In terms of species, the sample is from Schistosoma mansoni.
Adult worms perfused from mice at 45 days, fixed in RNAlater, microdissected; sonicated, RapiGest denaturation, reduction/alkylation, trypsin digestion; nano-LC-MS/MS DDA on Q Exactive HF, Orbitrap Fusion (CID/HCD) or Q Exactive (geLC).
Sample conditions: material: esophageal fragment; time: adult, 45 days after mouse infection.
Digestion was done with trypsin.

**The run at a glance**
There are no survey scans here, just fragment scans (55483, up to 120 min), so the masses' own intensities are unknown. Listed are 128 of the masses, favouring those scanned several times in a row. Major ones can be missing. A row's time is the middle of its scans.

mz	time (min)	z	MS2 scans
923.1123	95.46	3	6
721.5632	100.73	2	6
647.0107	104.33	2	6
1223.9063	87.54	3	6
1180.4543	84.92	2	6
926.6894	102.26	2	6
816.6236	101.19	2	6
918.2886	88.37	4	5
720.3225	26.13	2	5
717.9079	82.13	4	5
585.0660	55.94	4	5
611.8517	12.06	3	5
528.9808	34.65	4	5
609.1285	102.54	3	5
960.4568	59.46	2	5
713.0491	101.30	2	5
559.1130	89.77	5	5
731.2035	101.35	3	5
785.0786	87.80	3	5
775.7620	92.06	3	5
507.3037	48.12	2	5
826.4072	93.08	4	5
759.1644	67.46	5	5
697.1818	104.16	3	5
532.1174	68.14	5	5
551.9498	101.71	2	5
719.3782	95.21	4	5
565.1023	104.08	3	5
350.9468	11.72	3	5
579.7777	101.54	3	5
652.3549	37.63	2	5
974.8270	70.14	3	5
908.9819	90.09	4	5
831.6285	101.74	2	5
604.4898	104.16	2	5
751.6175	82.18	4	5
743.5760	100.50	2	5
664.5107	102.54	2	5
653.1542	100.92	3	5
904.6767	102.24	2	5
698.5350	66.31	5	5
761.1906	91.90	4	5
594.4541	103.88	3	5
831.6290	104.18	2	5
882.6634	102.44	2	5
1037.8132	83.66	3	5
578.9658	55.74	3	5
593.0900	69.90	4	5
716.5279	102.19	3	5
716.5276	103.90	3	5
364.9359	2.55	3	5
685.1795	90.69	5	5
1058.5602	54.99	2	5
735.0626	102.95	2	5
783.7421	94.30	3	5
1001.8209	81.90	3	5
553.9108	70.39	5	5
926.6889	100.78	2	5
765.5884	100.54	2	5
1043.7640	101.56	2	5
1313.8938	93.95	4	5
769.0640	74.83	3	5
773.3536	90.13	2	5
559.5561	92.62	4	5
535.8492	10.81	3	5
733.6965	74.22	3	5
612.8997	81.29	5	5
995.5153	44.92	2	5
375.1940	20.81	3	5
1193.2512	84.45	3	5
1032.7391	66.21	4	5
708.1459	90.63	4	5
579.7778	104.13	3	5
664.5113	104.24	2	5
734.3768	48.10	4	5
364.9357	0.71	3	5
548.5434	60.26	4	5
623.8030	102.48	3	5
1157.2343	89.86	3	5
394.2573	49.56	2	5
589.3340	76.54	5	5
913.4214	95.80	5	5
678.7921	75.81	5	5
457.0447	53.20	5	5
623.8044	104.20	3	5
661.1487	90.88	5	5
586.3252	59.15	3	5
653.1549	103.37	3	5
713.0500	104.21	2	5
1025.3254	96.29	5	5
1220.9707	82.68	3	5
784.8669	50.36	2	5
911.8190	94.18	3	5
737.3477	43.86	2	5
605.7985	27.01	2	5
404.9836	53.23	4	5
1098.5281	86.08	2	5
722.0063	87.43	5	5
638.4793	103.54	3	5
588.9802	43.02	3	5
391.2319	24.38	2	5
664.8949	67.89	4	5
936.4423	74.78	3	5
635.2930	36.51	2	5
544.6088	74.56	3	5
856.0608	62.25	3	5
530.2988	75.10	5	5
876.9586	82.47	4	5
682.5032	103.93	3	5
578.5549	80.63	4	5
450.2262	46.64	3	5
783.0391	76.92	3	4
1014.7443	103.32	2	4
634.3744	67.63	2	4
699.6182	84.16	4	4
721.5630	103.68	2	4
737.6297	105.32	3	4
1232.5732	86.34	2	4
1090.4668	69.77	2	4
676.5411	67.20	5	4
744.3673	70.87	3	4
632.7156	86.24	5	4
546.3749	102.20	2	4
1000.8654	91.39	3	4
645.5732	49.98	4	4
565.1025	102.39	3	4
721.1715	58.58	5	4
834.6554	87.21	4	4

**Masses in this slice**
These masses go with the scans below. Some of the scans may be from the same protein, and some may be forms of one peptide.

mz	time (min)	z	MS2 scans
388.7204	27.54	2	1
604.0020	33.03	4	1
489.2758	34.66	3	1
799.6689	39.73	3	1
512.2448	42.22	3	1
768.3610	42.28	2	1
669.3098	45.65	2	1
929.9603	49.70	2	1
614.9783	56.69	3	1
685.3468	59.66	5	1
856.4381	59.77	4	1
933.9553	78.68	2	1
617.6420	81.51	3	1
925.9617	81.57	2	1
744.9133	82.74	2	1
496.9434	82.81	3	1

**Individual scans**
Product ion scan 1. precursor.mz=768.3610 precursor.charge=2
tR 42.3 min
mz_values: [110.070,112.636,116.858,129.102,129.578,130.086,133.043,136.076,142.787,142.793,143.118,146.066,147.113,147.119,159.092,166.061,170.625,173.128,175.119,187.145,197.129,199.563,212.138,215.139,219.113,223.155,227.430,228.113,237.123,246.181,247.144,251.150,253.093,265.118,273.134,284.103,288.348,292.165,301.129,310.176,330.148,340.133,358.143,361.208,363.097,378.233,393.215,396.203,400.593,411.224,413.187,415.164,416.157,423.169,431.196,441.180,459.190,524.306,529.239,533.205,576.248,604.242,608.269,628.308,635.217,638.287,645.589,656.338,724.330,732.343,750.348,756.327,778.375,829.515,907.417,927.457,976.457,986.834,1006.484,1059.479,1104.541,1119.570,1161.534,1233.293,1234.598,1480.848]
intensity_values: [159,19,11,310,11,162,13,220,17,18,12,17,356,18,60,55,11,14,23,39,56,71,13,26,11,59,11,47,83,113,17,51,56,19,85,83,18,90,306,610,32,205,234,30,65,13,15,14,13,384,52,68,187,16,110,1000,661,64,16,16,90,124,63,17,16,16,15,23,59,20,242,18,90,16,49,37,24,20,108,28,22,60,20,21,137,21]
Proposed peptide: YHDIVEGIC[Carbamidomethyl]SDVK via the M+1 peak (confidence 0.90)
Interpreted peaks:
110.07 → imm. H
129.10 → y1-H2O
130.09 → y1-NH3
133.04 → imm. C(cam)
136.08 → imm. Y
147.11 → y1
246.18 → y2
273.13 → a2
301.13 → b2
361.21 → y3
363.10 → internal C[Carbamidomethyl]SD
416.16 → b3
529.24 → b4
608.27 → y5
628.31 → b5
778.38 → y7
907.42 → y8
927.46 → b8
1006.48 → y9
1119.57 → y10
1234.60 → y11

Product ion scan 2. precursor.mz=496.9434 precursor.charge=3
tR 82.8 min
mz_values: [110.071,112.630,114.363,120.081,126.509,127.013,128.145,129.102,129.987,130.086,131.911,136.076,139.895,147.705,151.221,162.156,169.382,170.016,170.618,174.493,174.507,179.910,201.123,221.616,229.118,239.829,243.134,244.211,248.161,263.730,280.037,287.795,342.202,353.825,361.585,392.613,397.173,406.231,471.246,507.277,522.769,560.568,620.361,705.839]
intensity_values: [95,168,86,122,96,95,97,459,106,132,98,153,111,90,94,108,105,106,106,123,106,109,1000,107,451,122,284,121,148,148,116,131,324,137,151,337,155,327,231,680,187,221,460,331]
Proposed peptide: DLLEVADILTSATK (confidence 0.99)
Interpreted peaks:
129.10 → y1-H2O
130.09 → y1-NH3
201.12 → a2
229.12 → b2
243.13 → internal LE
248.16 → y2
342.20 → b3
406.23 → y4
471.25 → b4
507.28 → y5
620.36 → y6

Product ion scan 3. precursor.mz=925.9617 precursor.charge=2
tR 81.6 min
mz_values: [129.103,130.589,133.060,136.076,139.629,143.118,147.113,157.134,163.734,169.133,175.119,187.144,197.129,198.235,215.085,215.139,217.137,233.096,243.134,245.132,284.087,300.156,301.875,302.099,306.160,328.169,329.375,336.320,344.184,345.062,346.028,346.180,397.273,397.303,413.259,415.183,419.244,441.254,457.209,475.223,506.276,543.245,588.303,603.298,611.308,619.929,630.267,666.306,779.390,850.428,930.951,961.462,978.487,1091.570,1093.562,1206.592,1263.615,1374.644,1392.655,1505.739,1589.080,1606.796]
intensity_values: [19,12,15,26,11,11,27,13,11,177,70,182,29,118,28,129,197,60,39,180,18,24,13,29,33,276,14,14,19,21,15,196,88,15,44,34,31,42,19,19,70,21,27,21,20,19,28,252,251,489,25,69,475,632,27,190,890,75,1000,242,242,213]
Proposed peptide: IMTIEGDLQAIC[Carbamidomethyl]SIMR (confidence 0.99)
Interpreted peaks:
175.12 → y1
187.14 → internal TI-CO
197.13 → internal TI-H2O
215.09 → internal MT-H2O
215.14 → internal TI
217.14 → a2
233.10 → internal MT
243.13 → internal IE
245.13 → b2
284.09 → internal EGD-H2O
300.16 → internal IEG
302.10 → internal EGD
306.16 → y2
328.17 → b3-H2O
344.18 → internal TIE
346.18 → b3
415.18 → internal IEGD
419.24 → y3
441.25 → b4-H2O
475.22 → internal MTIE
506.28 → y4
588.30 → b5
666.31 → y5
779.39 → y6
850.43 → y7
961.46 → y8-NH3
978.49 → y8
1091.57 → y9
1206.59 → y10
1263.62 → y11
1374.64 → y12-H2O
1392.66 → y12
1505.74 → y13
1606.80 → y14

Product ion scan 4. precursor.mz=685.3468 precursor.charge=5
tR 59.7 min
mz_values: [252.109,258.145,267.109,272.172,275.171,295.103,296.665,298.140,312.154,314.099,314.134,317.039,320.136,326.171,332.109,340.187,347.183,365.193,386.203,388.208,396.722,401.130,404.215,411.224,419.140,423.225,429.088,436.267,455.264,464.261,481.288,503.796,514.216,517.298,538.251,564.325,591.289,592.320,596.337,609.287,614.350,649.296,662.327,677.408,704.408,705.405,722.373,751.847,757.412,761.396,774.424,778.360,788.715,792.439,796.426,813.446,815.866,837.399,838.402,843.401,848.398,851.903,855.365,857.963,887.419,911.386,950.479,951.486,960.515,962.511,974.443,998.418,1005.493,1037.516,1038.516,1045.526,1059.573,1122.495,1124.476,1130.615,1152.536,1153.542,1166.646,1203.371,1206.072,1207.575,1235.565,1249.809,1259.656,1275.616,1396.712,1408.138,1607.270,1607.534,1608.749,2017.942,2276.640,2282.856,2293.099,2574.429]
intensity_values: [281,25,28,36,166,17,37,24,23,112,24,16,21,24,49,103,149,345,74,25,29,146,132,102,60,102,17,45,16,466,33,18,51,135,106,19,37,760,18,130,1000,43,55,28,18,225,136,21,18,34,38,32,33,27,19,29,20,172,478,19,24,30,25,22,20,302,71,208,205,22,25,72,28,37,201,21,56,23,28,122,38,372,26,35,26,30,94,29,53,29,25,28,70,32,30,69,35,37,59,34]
Proposed peptide: HNLVQISPEVGEHFDPNIHEAVFQAPLEAGK (confidence 0.99)
Interpreted peaks:
252.11 → b2
258.15 → y3-NH3
267.11 → internal EH
275.17 → y3
296.67 → b5^2
314.13 → internal SPE
326.17 → internal PEV
340.19 → internal PLE
347.18 → b3-H2O
365.19 → b3
386.20 → y4-H2O
388.21 → b7-NH3^2
396.72 → b7^2
404.22 → y4
411.22 → internal APLE
436.27 → a4
455.26 → internal NLVQ
464.26 → b4
517.30 → y5
564.33 → a5
591.29 → internal PNIHE
592.32 → b5
596.34 → y6-H2O
614.35 → y6
649.30 → internal PEVGEH
662.33 → internal PNIHEA
677.41 → a6
705.41 → b6
774.42 → b7-H2O
788.72 → b21^3
792.44 → b7
796.43 → y8-NH3
813.45 → y8
843.40 → b15-NH3^2
960.52 → y9
1005.49 → b18-NH3^2
1059.57 → y10
1130.62 → y11
1259.66 → y12
1396.71 → y13
2293.10 → b20
Probable co-eluting peptide: DTDSLDLADFEK [z=2] - b3 332.11, b4 419.14, y3 423.23, y4 538.25, y5 609.29, y6 722.37, y7 837.40, y8 950.48, y9 1037.52, y10 1152.54

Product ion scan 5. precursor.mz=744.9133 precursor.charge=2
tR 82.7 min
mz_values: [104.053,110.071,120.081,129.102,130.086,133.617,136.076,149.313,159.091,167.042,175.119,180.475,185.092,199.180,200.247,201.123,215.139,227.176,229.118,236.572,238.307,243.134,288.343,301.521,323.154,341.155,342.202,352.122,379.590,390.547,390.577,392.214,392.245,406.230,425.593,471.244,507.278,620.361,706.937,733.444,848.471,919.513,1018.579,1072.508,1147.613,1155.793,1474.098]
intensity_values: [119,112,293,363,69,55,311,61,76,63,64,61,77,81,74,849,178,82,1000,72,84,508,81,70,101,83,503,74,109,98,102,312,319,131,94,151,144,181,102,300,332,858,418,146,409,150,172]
The same neutral mass as scan 2, at another charge and at about the same time. The peaks in common include that scan's b2, b3, b4, y4, y5 and y6.
Proposed peptide: DLLEVADILTSATK (confidence 0.99)
Interpreted peaks:
129.10 → y1-H2O
130.09 → y1-NH3
199.18 → internal LL-CO
201.12 → a2
215.14 → internal LT
227.18 → internal LL
229.12 → b2
243.13 → internal LE
342.20 → b3
406.23 → y4
471.24 → b4
507.28 → y5
620.36 → y6
733.44 → y7
848.47 → y8
919.51 → y9
1018.58 → y10
1147.61 → y11

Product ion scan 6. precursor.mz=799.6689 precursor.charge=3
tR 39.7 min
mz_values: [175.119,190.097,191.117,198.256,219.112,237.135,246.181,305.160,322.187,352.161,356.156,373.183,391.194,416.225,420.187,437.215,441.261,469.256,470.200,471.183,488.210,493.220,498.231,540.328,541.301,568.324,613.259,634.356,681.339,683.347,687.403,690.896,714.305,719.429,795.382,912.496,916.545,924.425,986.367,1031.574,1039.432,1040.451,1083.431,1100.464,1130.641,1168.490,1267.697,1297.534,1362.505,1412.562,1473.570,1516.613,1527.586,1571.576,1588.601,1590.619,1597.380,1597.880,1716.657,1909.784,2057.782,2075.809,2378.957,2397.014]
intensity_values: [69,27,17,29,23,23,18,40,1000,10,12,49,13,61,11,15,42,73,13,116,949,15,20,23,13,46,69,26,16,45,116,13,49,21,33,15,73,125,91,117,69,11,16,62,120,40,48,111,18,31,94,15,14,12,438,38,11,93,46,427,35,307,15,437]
Proposed peptide: RSEDPERDDEEDENMIDFR (confidence 0.99)
Interpreted peaks:
175.12 → y1
219.11 → y3^2
305.16 → y2-NH3
322.19 → y2
356.16 → b3-NH3
373.18 → b3
420.19 → y3-NH3
437.22 → y3
470.20 → b4-H2O
471.18 → b4-NH3
488.21 → b4
493.22 → b8^2
498.23 → internal DPER
613.26 → internal PERDD
681.34 → y5
714.31 → b6
795.38 → y6
924.43 → y7
1083.43 → b9-NH3
1100.46 → b9
1168.49 → y9
1297.53 → y10
1412.56 → y11
1473.57 → b12
1527.59 → y12
1716.66 → b14
1909.78 → y15
2057.78 → b17-H2O
2075.81 → b17
Probable co-eluting peptide: AFLHVDTKPGSSLVK [z=2] - y2 246.18, b4 469.26, b5 568.32, b6 683.35, y7 687.40, b8 912.50, y9 916.55, y10 1031.57, y11 1130.64, y12 1267.70

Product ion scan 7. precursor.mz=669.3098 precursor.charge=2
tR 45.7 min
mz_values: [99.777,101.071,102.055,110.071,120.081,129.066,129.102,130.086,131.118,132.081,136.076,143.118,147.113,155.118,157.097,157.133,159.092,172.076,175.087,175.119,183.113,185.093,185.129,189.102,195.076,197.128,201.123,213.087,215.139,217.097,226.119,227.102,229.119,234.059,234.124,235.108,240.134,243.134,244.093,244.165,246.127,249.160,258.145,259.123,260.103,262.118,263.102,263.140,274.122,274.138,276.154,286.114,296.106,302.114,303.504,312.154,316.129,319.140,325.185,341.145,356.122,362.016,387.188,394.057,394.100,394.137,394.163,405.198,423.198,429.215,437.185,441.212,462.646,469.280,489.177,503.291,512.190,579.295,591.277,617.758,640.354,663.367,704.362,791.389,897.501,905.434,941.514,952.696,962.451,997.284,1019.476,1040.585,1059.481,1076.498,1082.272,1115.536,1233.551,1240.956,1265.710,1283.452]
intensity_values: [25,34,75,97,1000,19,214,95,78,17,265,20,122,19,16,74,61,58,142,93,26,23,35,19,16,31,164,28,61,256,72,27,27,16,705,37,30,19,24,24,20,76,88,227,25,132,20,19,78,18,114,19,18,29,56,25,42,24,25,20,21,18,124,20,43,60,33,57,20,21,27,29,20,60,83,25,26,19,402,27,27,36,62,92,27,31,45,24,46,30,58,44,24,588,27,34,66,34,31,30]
Proposed peptide: NFGGGNSLWEEK (confidence 0.99)
Interpreted peaks:
102.06 → imm. E
120.08 → imm. F
129.10 → y1-H2O
130.09 → y1-NH3
147.11 → y1
159.09 → imm. W
183.11 → internal SL-H2O
201.12 → internal SL
234.12 → a2
258.15 → y2-H2O
262.12 → b2
276.15 → y2
286.11 → internal GGGN
302.11 → b3-NH3
316.13 → internal WE
319.14 → b3
387.19 → y3-H2O
405.20 → y3
429.22 → internal LWE
591.28 → y4
704.36 → y5
791.39 → y6
905.43 → y7
962.45 → y8
1019.48 → y9
1059.48 → y10-NH3
1076.50 → y10
Probable co-eluting peptide: ELSVSPEPQVTSLHSLQR [z=3] - y1 175.12, b2 243.13, y4 503.29, y5 640.35, y8 941.51, y9 1040.59

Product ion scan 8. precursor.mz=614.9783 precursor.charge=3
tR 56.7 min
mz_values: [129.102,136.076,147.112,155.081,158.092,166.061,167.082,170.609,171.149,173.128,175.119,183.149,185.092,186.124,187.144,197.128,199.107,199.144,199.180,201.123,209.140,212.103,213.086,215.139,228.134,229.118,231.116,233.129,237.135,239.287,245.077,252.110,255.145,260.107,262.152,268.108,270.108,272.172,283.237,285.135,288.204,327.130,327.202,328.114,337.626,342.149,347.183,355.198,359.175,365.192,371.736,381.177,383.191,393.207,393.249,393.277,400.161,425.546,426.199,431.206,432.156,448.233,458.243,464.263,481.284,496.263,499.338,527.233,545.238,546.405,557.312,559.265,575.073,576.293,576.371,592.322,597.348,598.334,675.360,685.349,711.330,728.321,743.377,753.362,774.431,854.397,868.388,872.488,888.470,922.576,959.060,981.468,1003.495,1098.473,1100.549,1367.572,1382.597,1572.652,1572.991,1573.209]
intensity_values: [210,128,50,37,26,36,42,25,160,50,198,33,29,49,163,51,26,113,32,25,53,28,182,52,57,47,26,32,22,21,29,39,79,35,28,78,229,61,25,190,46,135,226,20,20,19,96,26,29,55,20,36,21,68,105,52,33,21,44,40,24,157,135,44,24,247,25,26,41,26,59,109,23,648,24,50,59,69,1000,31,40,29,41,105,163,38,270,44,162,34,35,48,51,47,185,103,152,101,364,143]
Proposed peptide: VVQMVADPDNVVQC[Carbamidomethyl]LR (confidence 0.99)
Interpreted peaks:
158.09 → y1-NH3
171.15 → a2
175.12 → y1
199.14 → b2
288.20 → y2
327.13 → internal PDN
327.20 → b3
328.11 → internal DPD
359.18 → internal VQM
383.19 → internal VADP
426.20 → internal PDNV
431.21 → y3-NH3
448.23 → y3
458.24 → b4
557.31 → b5
559.27 → y4-NH3
576.29 → y4
675.36 → y5
743.38 → b7
774.43 → y6
888.47 → y7
1003.50 → y8
1100.55 → y9
Probable co-eluting peptide: FHDEGDREPGLEPGDLIITLDEQPHSR [z=5] - y2 262.15, b2 285.14, b3 400.16, y4 496.26, y6 753.36, y7 868.39, y8 981.47, b12 1382.60

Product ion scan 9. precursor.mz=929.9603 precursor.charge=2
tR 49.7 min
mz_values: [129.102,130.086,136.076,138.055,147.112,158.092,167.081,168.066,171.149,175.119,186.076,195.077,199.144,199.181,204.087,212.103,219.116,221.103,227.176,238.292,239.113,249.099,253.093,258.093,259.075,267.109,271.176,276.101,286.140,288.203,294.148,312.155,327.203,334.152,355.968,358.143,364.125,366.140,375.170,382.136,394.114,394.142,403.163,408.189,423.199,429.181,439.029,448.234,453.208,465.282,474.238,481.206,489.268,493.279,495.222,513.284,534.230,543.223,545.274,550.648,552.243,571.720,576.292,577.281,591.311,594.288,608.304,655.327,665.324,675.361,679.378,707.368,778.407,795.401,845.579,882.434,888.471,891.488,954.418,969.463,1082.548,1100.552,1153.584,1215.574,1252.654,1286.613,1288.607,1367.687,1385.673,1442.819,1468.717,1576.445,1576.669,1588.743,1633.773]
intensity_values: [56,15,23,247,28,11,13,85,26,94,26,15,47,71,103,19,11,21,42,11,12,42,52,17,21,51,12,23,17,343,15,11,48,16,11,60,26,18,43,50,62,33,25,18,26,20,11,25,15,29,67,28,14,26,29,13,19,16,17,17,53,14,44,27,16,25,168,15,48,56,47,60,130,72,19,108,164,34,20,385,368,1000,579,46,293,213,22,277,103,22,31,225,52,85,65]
Relative to scan 8, the neutral mass is about 15.99 Da heavier. Recurring here: scan 8's b3, y1, y2, y3, y4, y5, y7 and y9. Shifted by that mass: scan 8's b4 to 474.24.
Proposed peptide: VVQM[Oxidation]VADPDNVVQC[Carbamidomethyl]LR (confidence 0.99)
Interpreted peaks:
158.09 → y1-NH3
171.15 → a2
175.12 → y1
199.14 → b2
271.18 → y2-NH3
276.10 → internal QM[Oxidation]
286.14 → internal VAD
288.20 → y2
327.20 → b3
375.17 → internal VQM[Oxidation]
448.23 → y3
474.24 → b4
576.29 → y4
675.36 → y5
888.47 → y7
954.42 → b9-NH3
1082.55 → y9-H2O
1100.55 → y9
1215.57 → y10
1286.61 → y11
1385.67 → y12
1468.72 → y13-CH4SO

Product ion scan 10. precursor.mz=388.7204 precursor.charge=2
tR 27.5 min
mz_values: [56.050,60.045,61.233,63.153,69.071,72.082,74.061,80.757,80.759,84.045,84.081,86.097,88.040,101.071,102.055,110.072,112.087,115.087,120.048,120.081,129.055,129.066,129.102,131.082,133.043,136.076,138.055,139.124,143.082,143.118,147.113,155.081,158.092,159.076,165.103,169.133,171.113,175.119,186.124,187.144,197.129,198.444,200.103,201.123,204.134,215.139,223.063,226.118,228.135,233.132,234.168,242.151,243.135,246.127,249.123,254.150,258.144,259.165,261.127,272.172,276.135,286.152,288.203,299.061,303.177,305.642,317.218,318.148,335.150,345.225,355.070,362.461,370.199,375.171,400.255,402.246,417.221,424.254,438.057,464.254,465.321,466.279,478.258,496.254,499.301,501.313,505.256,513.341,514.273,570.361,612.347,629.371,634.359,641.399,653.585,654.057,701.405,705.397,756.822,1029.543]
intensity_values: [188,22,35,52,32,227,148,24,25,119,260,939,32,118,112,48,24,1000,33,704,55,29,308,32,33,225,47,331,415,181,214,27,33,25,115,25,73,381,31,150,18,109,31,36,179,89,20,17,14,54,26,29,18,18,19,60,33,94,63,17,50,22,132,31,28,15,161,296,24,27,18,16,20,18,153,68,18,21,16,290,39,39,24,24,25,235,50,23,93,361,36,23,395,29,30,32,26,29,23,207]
Proposed peptide: AAGIM[Oxidation]IGK (confidence 0.99)
Interpreted peaks:
84.08 → imm. K-NH3
86.10 → imm. L/I
115.09 → a2
129.10 → y1-H2O
143.08 → b2
147.11 → y1
186.12 → y2-H2O
200.10 → b3
204.13 → y2
242.15 → internal AGI
317.22 → y3
318.15 → internal GIM[Oxidation]
400.26 → y4-CH4SO
464.25 → y4
513.34 → y5-CH4SO
570.36 → y6-CH4SO
634.36 → y6
641.40 → y7-CH4SO
705.40 → y7

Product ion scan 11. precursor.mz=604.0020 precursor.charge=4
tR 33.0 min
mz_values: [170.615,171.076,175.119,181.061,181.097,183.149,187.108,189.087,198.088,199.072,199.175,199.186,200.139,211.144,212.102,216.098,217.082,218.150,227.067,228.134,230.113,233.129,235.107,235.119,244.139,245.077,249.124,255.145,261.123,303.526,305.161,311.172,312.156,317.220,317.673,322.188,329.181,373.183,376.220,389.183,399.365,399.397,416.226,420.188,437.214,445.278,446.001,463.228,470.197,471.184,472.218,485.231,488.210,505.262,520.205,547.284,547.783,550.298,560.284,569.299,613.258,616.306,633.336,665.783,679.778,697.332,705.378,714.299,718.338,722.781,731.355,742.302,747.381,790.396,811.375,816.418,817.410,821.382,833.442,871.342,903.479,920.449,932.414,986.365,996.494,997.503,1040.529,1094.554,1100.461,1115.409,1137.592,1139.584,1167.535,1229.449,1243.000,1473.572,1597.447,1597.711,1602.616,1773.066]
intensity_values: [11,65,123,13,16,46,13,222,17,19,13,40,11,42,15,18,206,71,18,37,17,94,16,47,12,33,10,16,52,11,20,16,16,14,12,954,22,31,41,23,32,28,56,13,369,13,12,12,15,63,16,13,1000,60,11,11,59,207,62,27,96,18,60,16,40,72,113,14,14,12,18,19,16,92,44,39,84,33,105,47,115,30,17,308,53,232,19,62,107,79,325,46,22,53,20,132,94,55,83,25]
Against scan 6, this peptide measures about 15.99 Da heavier. The peaks in common include that scan's b3, b4, b6, b9, b12, y1, y2 and y3. Moved by the same mass: scan 6's y5 to 697.33, y6 to 811.38.
Proposed peptide: RSEDPERDDEEDENM[Oxidation]IDFR (confidence 0.99)
Interpreted peaks:
175.12 → y1
189.09 → internal SE-CO
199.07 → internal SE-H2O
217.08 → internal SE
227.07 → internal ED-H2O
244.14 → b2
245.08 → internal ED
305.16 → y2-NH3
322.19 → y2
373.18 → b3
420.19 → y3-NH3
437.21 → y3
470.20 → b4-H2O
471.18 → b4-NH3
488.21 → b4
550.30 → y4
613.26 → internal PERDD
633.34 → y5-CH4SO
679.78 → b11^2
697.33 → y5
714.30 → b6
742.30 → internal PERDDE
747.38 → y6-CH4SO
811.38 → y6
1100.46 → b9
1473.57 → b12
1602.62 → b13

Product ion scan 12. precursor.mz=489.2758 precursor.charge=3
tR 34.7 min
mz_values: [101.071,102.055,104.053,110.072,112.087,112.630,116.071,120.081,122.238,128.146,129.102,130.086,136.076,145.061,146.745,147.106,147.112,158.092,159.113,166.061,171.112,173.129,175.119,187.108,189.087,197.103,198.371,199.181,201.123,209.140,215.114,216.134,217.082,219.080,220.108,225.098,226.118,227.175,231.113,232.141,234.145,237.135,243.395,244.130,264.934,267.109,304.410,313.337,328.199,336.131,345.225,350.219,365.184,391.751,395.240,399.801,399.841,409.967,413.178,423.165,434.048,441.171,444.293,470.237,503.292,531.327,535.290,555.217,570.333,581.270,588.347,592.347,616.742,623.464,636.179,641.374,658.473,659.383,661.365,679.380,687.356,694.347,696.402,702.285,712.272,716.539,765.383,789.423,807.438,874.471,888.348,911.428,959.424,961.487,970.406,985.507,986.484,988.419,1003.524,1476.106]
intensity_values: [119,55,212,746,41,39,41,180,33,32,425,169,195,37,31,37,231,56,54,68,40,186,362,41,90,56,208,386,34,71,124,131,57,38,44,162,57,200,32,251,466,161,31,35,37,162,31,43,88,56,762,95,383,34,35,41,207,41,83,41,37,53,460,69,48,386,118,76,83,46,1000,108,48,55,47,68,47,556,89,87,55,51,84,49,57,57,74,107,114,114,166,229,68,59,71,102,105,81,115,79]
Proposed peptide: ILVHESQAGSVIGR (confidence 0.99)
Interpreted peaks:
101.07 → imm. Q
102.06 → imm. E
110.07 → imm. H
112.09 → imm. R-NH3
145.06 → internal GS
158.09 → y1-NH3
159.11 → internal SV-CO
171.11 → internal IG
175.12 → y1
187.11 → internal SV
189.09 → internal ES-CO
199.18 → a2
209.14 → internal VH-CO
215.11 → y2-NH3
217.08 → internal ES
226.12 → internal GSV-H2O
227.18 → b2
232.14 → y2
237.14 → internal VH
244.13 → internal GSV
267.11 → internal HE
328.20 → y3-NH3
345.23 → y3
350.22 → internal LVH
444.29 → y4
531.33 → y5
570.33 → y6-H2O
588.35 → y6
592.35 → b5
641.37 → y7-H2O
659.38 → y7
661.37 → b6-H2O
679.38 → b6
789.42 → b7-H2O
807.44 → b7
874.47 → y9
985.51 → y10-H2O
986.48 → y10-NH3
1003.52 → y10

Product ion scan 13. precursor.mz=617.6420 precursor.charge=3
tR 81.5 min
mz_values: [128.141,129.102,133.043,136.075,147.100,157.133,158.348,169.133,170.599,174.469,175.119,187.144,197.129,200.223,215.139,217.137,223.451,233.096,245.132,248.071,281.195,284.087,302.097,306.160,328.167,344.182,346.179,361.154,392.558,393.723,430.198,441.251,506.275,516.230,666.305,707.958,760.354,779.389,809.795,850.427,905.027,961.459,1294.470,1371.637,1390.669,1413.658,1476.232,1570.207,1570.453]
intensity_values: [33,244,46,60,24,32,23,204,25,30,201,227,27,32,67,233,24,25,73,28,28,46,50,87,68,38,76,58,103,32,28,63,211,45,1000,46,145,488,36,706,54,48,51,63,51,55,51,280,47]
The same neutral mass as scan 3, at another charge and at about the same time. Shared peaks include scan 3's b2, b3, y1, y2, y4, y5, y6 and y7.
Proposed peptide: IMTIEGDLQAIC[Carbamidomethyl]SIMR (confidence 0.99)
Interpreted peaks:
133.04 → imm. C(cam)
175.12 → y1
187.14 → internal TI-CO
197.13 → internal TI-H2O
215.14 → internal TI
217.14 → a2
233.10 → internal MT
245.13 → b2
248.07 → internal C[Carbamidomethyl]S
284.09 → internal EGD-H2O
302.10 → internal EGD
306.16 → y2
328.17 → b3-H2O
344.18 → internal TIE
346.18 → b3
361.15 → internal IC[Carbamidomethyl]S
441.25 → b4-H2O
506.28 → y4
666.31 → y5
760.35 → b7
779.39 → y6
850.43 → y7
961.46 → y8-NH3

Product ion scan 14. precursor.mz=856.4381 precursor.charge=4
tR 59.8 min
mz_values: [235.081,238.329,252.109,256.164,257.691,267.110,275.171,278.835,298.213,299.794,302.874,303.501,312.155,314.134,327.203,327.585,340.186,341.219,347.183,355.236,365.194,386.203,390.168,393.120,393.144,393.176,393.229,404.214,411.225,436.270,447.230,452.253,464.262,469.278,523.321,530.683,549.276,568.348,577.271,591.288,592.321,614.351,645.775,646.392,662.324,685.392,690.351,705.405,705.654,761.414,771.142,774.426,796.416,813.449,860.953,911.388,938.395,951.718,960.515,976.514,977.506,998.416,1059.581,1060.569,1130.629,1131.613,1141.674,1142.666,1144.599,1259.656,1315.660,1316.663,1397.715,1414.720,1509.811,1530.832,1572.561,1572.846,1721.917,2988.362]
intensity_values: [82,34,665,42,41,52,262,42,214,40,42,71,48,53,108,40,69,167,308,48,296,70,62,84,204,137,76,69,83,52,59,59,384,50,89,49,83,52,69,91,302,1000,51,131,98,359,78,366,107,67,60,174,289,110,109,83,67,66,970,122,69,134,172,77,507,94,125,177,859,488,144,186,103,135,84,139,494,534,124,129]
The same neutral mass as scan 4, in a different charge state and at about the same time. Shared peaks include scan 4's y3, y4, y6, y8, y9, y10, y11 and y12.
Proposed peptide: HNLVQISPEVGEHFDPNIHEAVFQAPLEAGK (confidence 0.99)
Interpreted peaks:
235.08 → b2-NH3
252.11 → b2
267.11 → internal EH
275.17 → y3
314.13 → internal SPE
327.20 → internal NLV
340.19 → internal PLE
341.22 → internal LVQ
347.18 → b3-H2O
365.19 → b3
386.20 → y4-H2O
404.21 → y4
411.23 → internal APLE
436.27 → a4
447.23 → b4-NH3
464.26 → b4
591.29 → internal PNIHE
592.32 → b5
614.35 → y6
662.32 → internal PNIHEA
685.39 → y7
690.35 → y13-NH3^2
705.41 → b6
774.43 → b7-H2O
796.42 → y8-NH3
813.45 → y8
860.95 → y16^2
960.52 → y9
1059.58 → y10
1130.63 → y11
1259.66 → y12
1509.81 → y14

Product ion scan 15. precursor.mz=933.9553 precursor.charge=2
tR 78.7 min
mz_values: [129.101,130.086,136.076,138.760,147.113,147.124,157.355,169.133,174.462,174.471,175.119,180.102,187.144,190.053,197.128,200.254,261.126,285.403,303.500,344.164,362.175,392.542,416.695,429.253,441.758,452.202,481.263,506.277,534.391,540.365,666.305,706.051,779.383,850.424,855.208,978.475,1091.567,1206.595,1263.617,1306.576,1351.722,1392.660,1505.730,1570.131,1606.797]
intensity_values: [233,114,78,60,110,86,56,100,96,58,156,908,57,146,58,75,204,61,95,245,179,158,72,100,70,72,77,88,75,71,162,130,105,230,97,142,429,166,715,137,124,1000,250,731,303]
Compared with scan 3, the neutral mass is about 15.99 Da heavier. Shared peaks include scan 3's y7, y8, y9, y10, y11, y12, y13 and y14. Shifted by that mass: that scan's b2 to 261.13, b3 to 362.18.
Proposed peptide: IM[Oxidation]TIEGDLQAIC[Carbamidomethyl]SIMR (confidence 0.90)
Interpreted peaks:
175.12 → y1
197.13 → b2-CH4SO
261.13 → b2
344.16 → b3-H2O
362.18 → b3
506.28 → y4
666.31 → y5
779.38 → y6
850.42 → y7
978.48 → y8
1091.57 → y9
1206.60 → y10
1263.62 → y11
1392.66 → y12
1505.73 → y13
1606.80 → y14

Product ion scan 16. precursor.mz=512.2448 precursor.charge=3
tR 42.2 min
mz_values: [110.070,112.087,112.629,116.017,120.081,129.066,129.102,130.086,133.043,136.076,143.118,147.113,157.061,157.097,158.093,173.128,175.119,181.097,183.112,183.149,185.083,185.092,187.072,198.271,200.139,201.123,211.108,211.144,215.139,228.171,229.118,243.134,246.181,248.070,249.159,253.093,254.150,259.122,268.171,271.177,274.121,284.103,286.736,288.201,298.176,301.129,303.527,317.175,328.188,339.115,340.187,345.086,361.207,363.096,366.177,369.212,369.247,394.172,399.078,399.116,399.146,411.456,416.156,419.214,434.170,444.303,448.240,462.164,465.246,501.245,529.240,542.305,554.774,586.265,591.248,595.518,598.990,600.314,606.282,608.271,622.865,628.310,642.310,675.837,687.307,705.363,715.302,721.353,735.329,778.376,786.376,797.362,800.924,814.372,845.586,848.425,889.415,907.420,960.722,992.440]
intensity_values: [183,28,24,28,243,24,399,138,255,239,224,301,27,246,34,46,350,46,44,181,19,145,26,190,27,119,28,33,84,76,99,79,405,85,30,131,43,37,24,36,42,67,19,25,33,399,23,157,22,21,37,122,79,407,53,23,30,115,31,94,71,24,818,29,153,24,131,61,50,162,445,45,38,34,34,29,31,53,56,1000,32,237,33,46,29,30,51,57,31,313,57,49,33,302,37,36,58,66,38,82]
Proposed peptide: YHDIVEGIC[Carbamidomethyl]SDVK (confidence 0.99)
Interpreted peaks:
110.07 → imm. H
129.10 → y1-H2O
130.09 → y1-NH3
133.04 → imm. C(cam)
136.08 → imm. Y
147.11 → y1
187.07 → internal EG
201.12 → internal DI-CO
228.17 → y2-H2O
229.12 → internal DI
246.18 → y2
248.07 → internal C[Carbamidomethyl]S
253.09 → internal HD
274.12 → internal IC[Carbamidomethyl]
301.13 → b2
328.19 → internal DIV
345.09 → internal C[Carbamidomethyl]SD-H2O
361.21 → y3
363.10 → internal C[Carbamidomethyl]SD
366.18 → internal HDI
416.16 → b3
448.24 → y4
462.16 → internal C[Carbamidomethyl]SDV
465.25 → internal HDIV
501.25 → a4
529.24 → b4
591.25 → y5-NH3
600.31 → a5
608.27 → y5
628.31 → b5
721.35 → y6
778.38 → y7
786.38 → a7
814.37 → b7
889.42 → y8-H2O
907.42 → y8

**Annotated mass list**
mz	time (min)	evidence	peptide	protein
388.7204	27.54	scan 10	AAGIM[Oxidation]IGK	KH domain-containing protein (A0A5K4F190)
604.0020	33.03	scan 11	RSEDPERDDEEDENM[Oxidation]IDFR	KH domain-containing protein (A0A5K4F190)
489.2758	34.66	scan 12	ILVHESQAGSVIGR	KH domain-containing protein (A0A5K4F190)
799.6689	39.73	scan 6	RSEDPERDDEEDENMIDFR	KH domain-containing protein (A0A5K4F190)
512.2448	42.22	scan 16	YHDIVEGIC[Carbamidomethyl]SDVK	Cysteine-rich with egf-like domains protein (A0A3Q0KQR3)
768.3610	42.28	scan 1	YHDIVEGIC[Carbamidomethyl]SDVK via the M+1 peak	Cysteine-rich with egf-like domains protein (A0A3Q0KQR3)
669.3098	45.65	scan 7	NFGGGNSLWEEK	Cysteine-rich with egf-like domains protein (A0A3Q0KQR3)
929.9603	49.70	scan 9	VVQM[Oxidation]VADPDNVVQC[Carbamidomethyl]LR	KH domain-containing protein (A0A5K4F190)
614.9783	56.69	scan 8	VVQMVADPDNVVQC[Carbamidomethyl]LR	KH domain-containing protein (A0A5K4F190)
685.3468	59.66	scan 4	HNLVQISPEVGEHFDPNIHEAVFQAPLEAGK	GrpE protein homolog (A0A3Q0KGT2)
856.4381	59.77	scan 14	HNLVQISPEVGEHFDPNIHEAVFQAPLEAGK	GrpE protein homolog (A0A3Q0KGT2)
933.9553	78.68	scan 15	IM[Oxidation]TIEGDLQAIC[Carbamidomethyl]SIMR	KH domain-containing protein (A0A5K4F190)
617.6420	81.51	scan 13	IMTIEGDLQAIC[Carbamidomethyl]SIMR	KH domain-containing protein (A0A5K4F190)
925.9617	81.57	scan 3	IMTIEGDLQAIC[Carbamidomethyl]SIMR	KH domain-containing protein (A0A5K4F190)
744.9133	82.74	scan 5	DLLEVADILTSATK	GrpE protein homolog (A0A3Q0KGT2)
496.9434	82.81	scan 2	DLLEVADILTSATK	GrpE protein homolog (A0A3Q0KGT2)

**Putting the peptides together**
- Scans 1, 7 and 16: 2 peptides of Cysteine-rich with egf-like domains protein (A0A3Q0KQR3). These scans cover residues 46-57 and 69-81 of its 426 residues.
- Scans 2, 4, 5 and 14: 2 peptides of GrpE protein homolog (A0A3Q0KGT2). These scans cover residues 113-126 and 162-192 of its 222 residues.
- Scans 3, 6, 8, 9, 10, 11, 12, 13 and 15: 5 peptides of KH domain-containing protein (A0A5K4F190). These scans cover residues 37-44, 71-86, 118-150 and 181-196 of its 453 residues.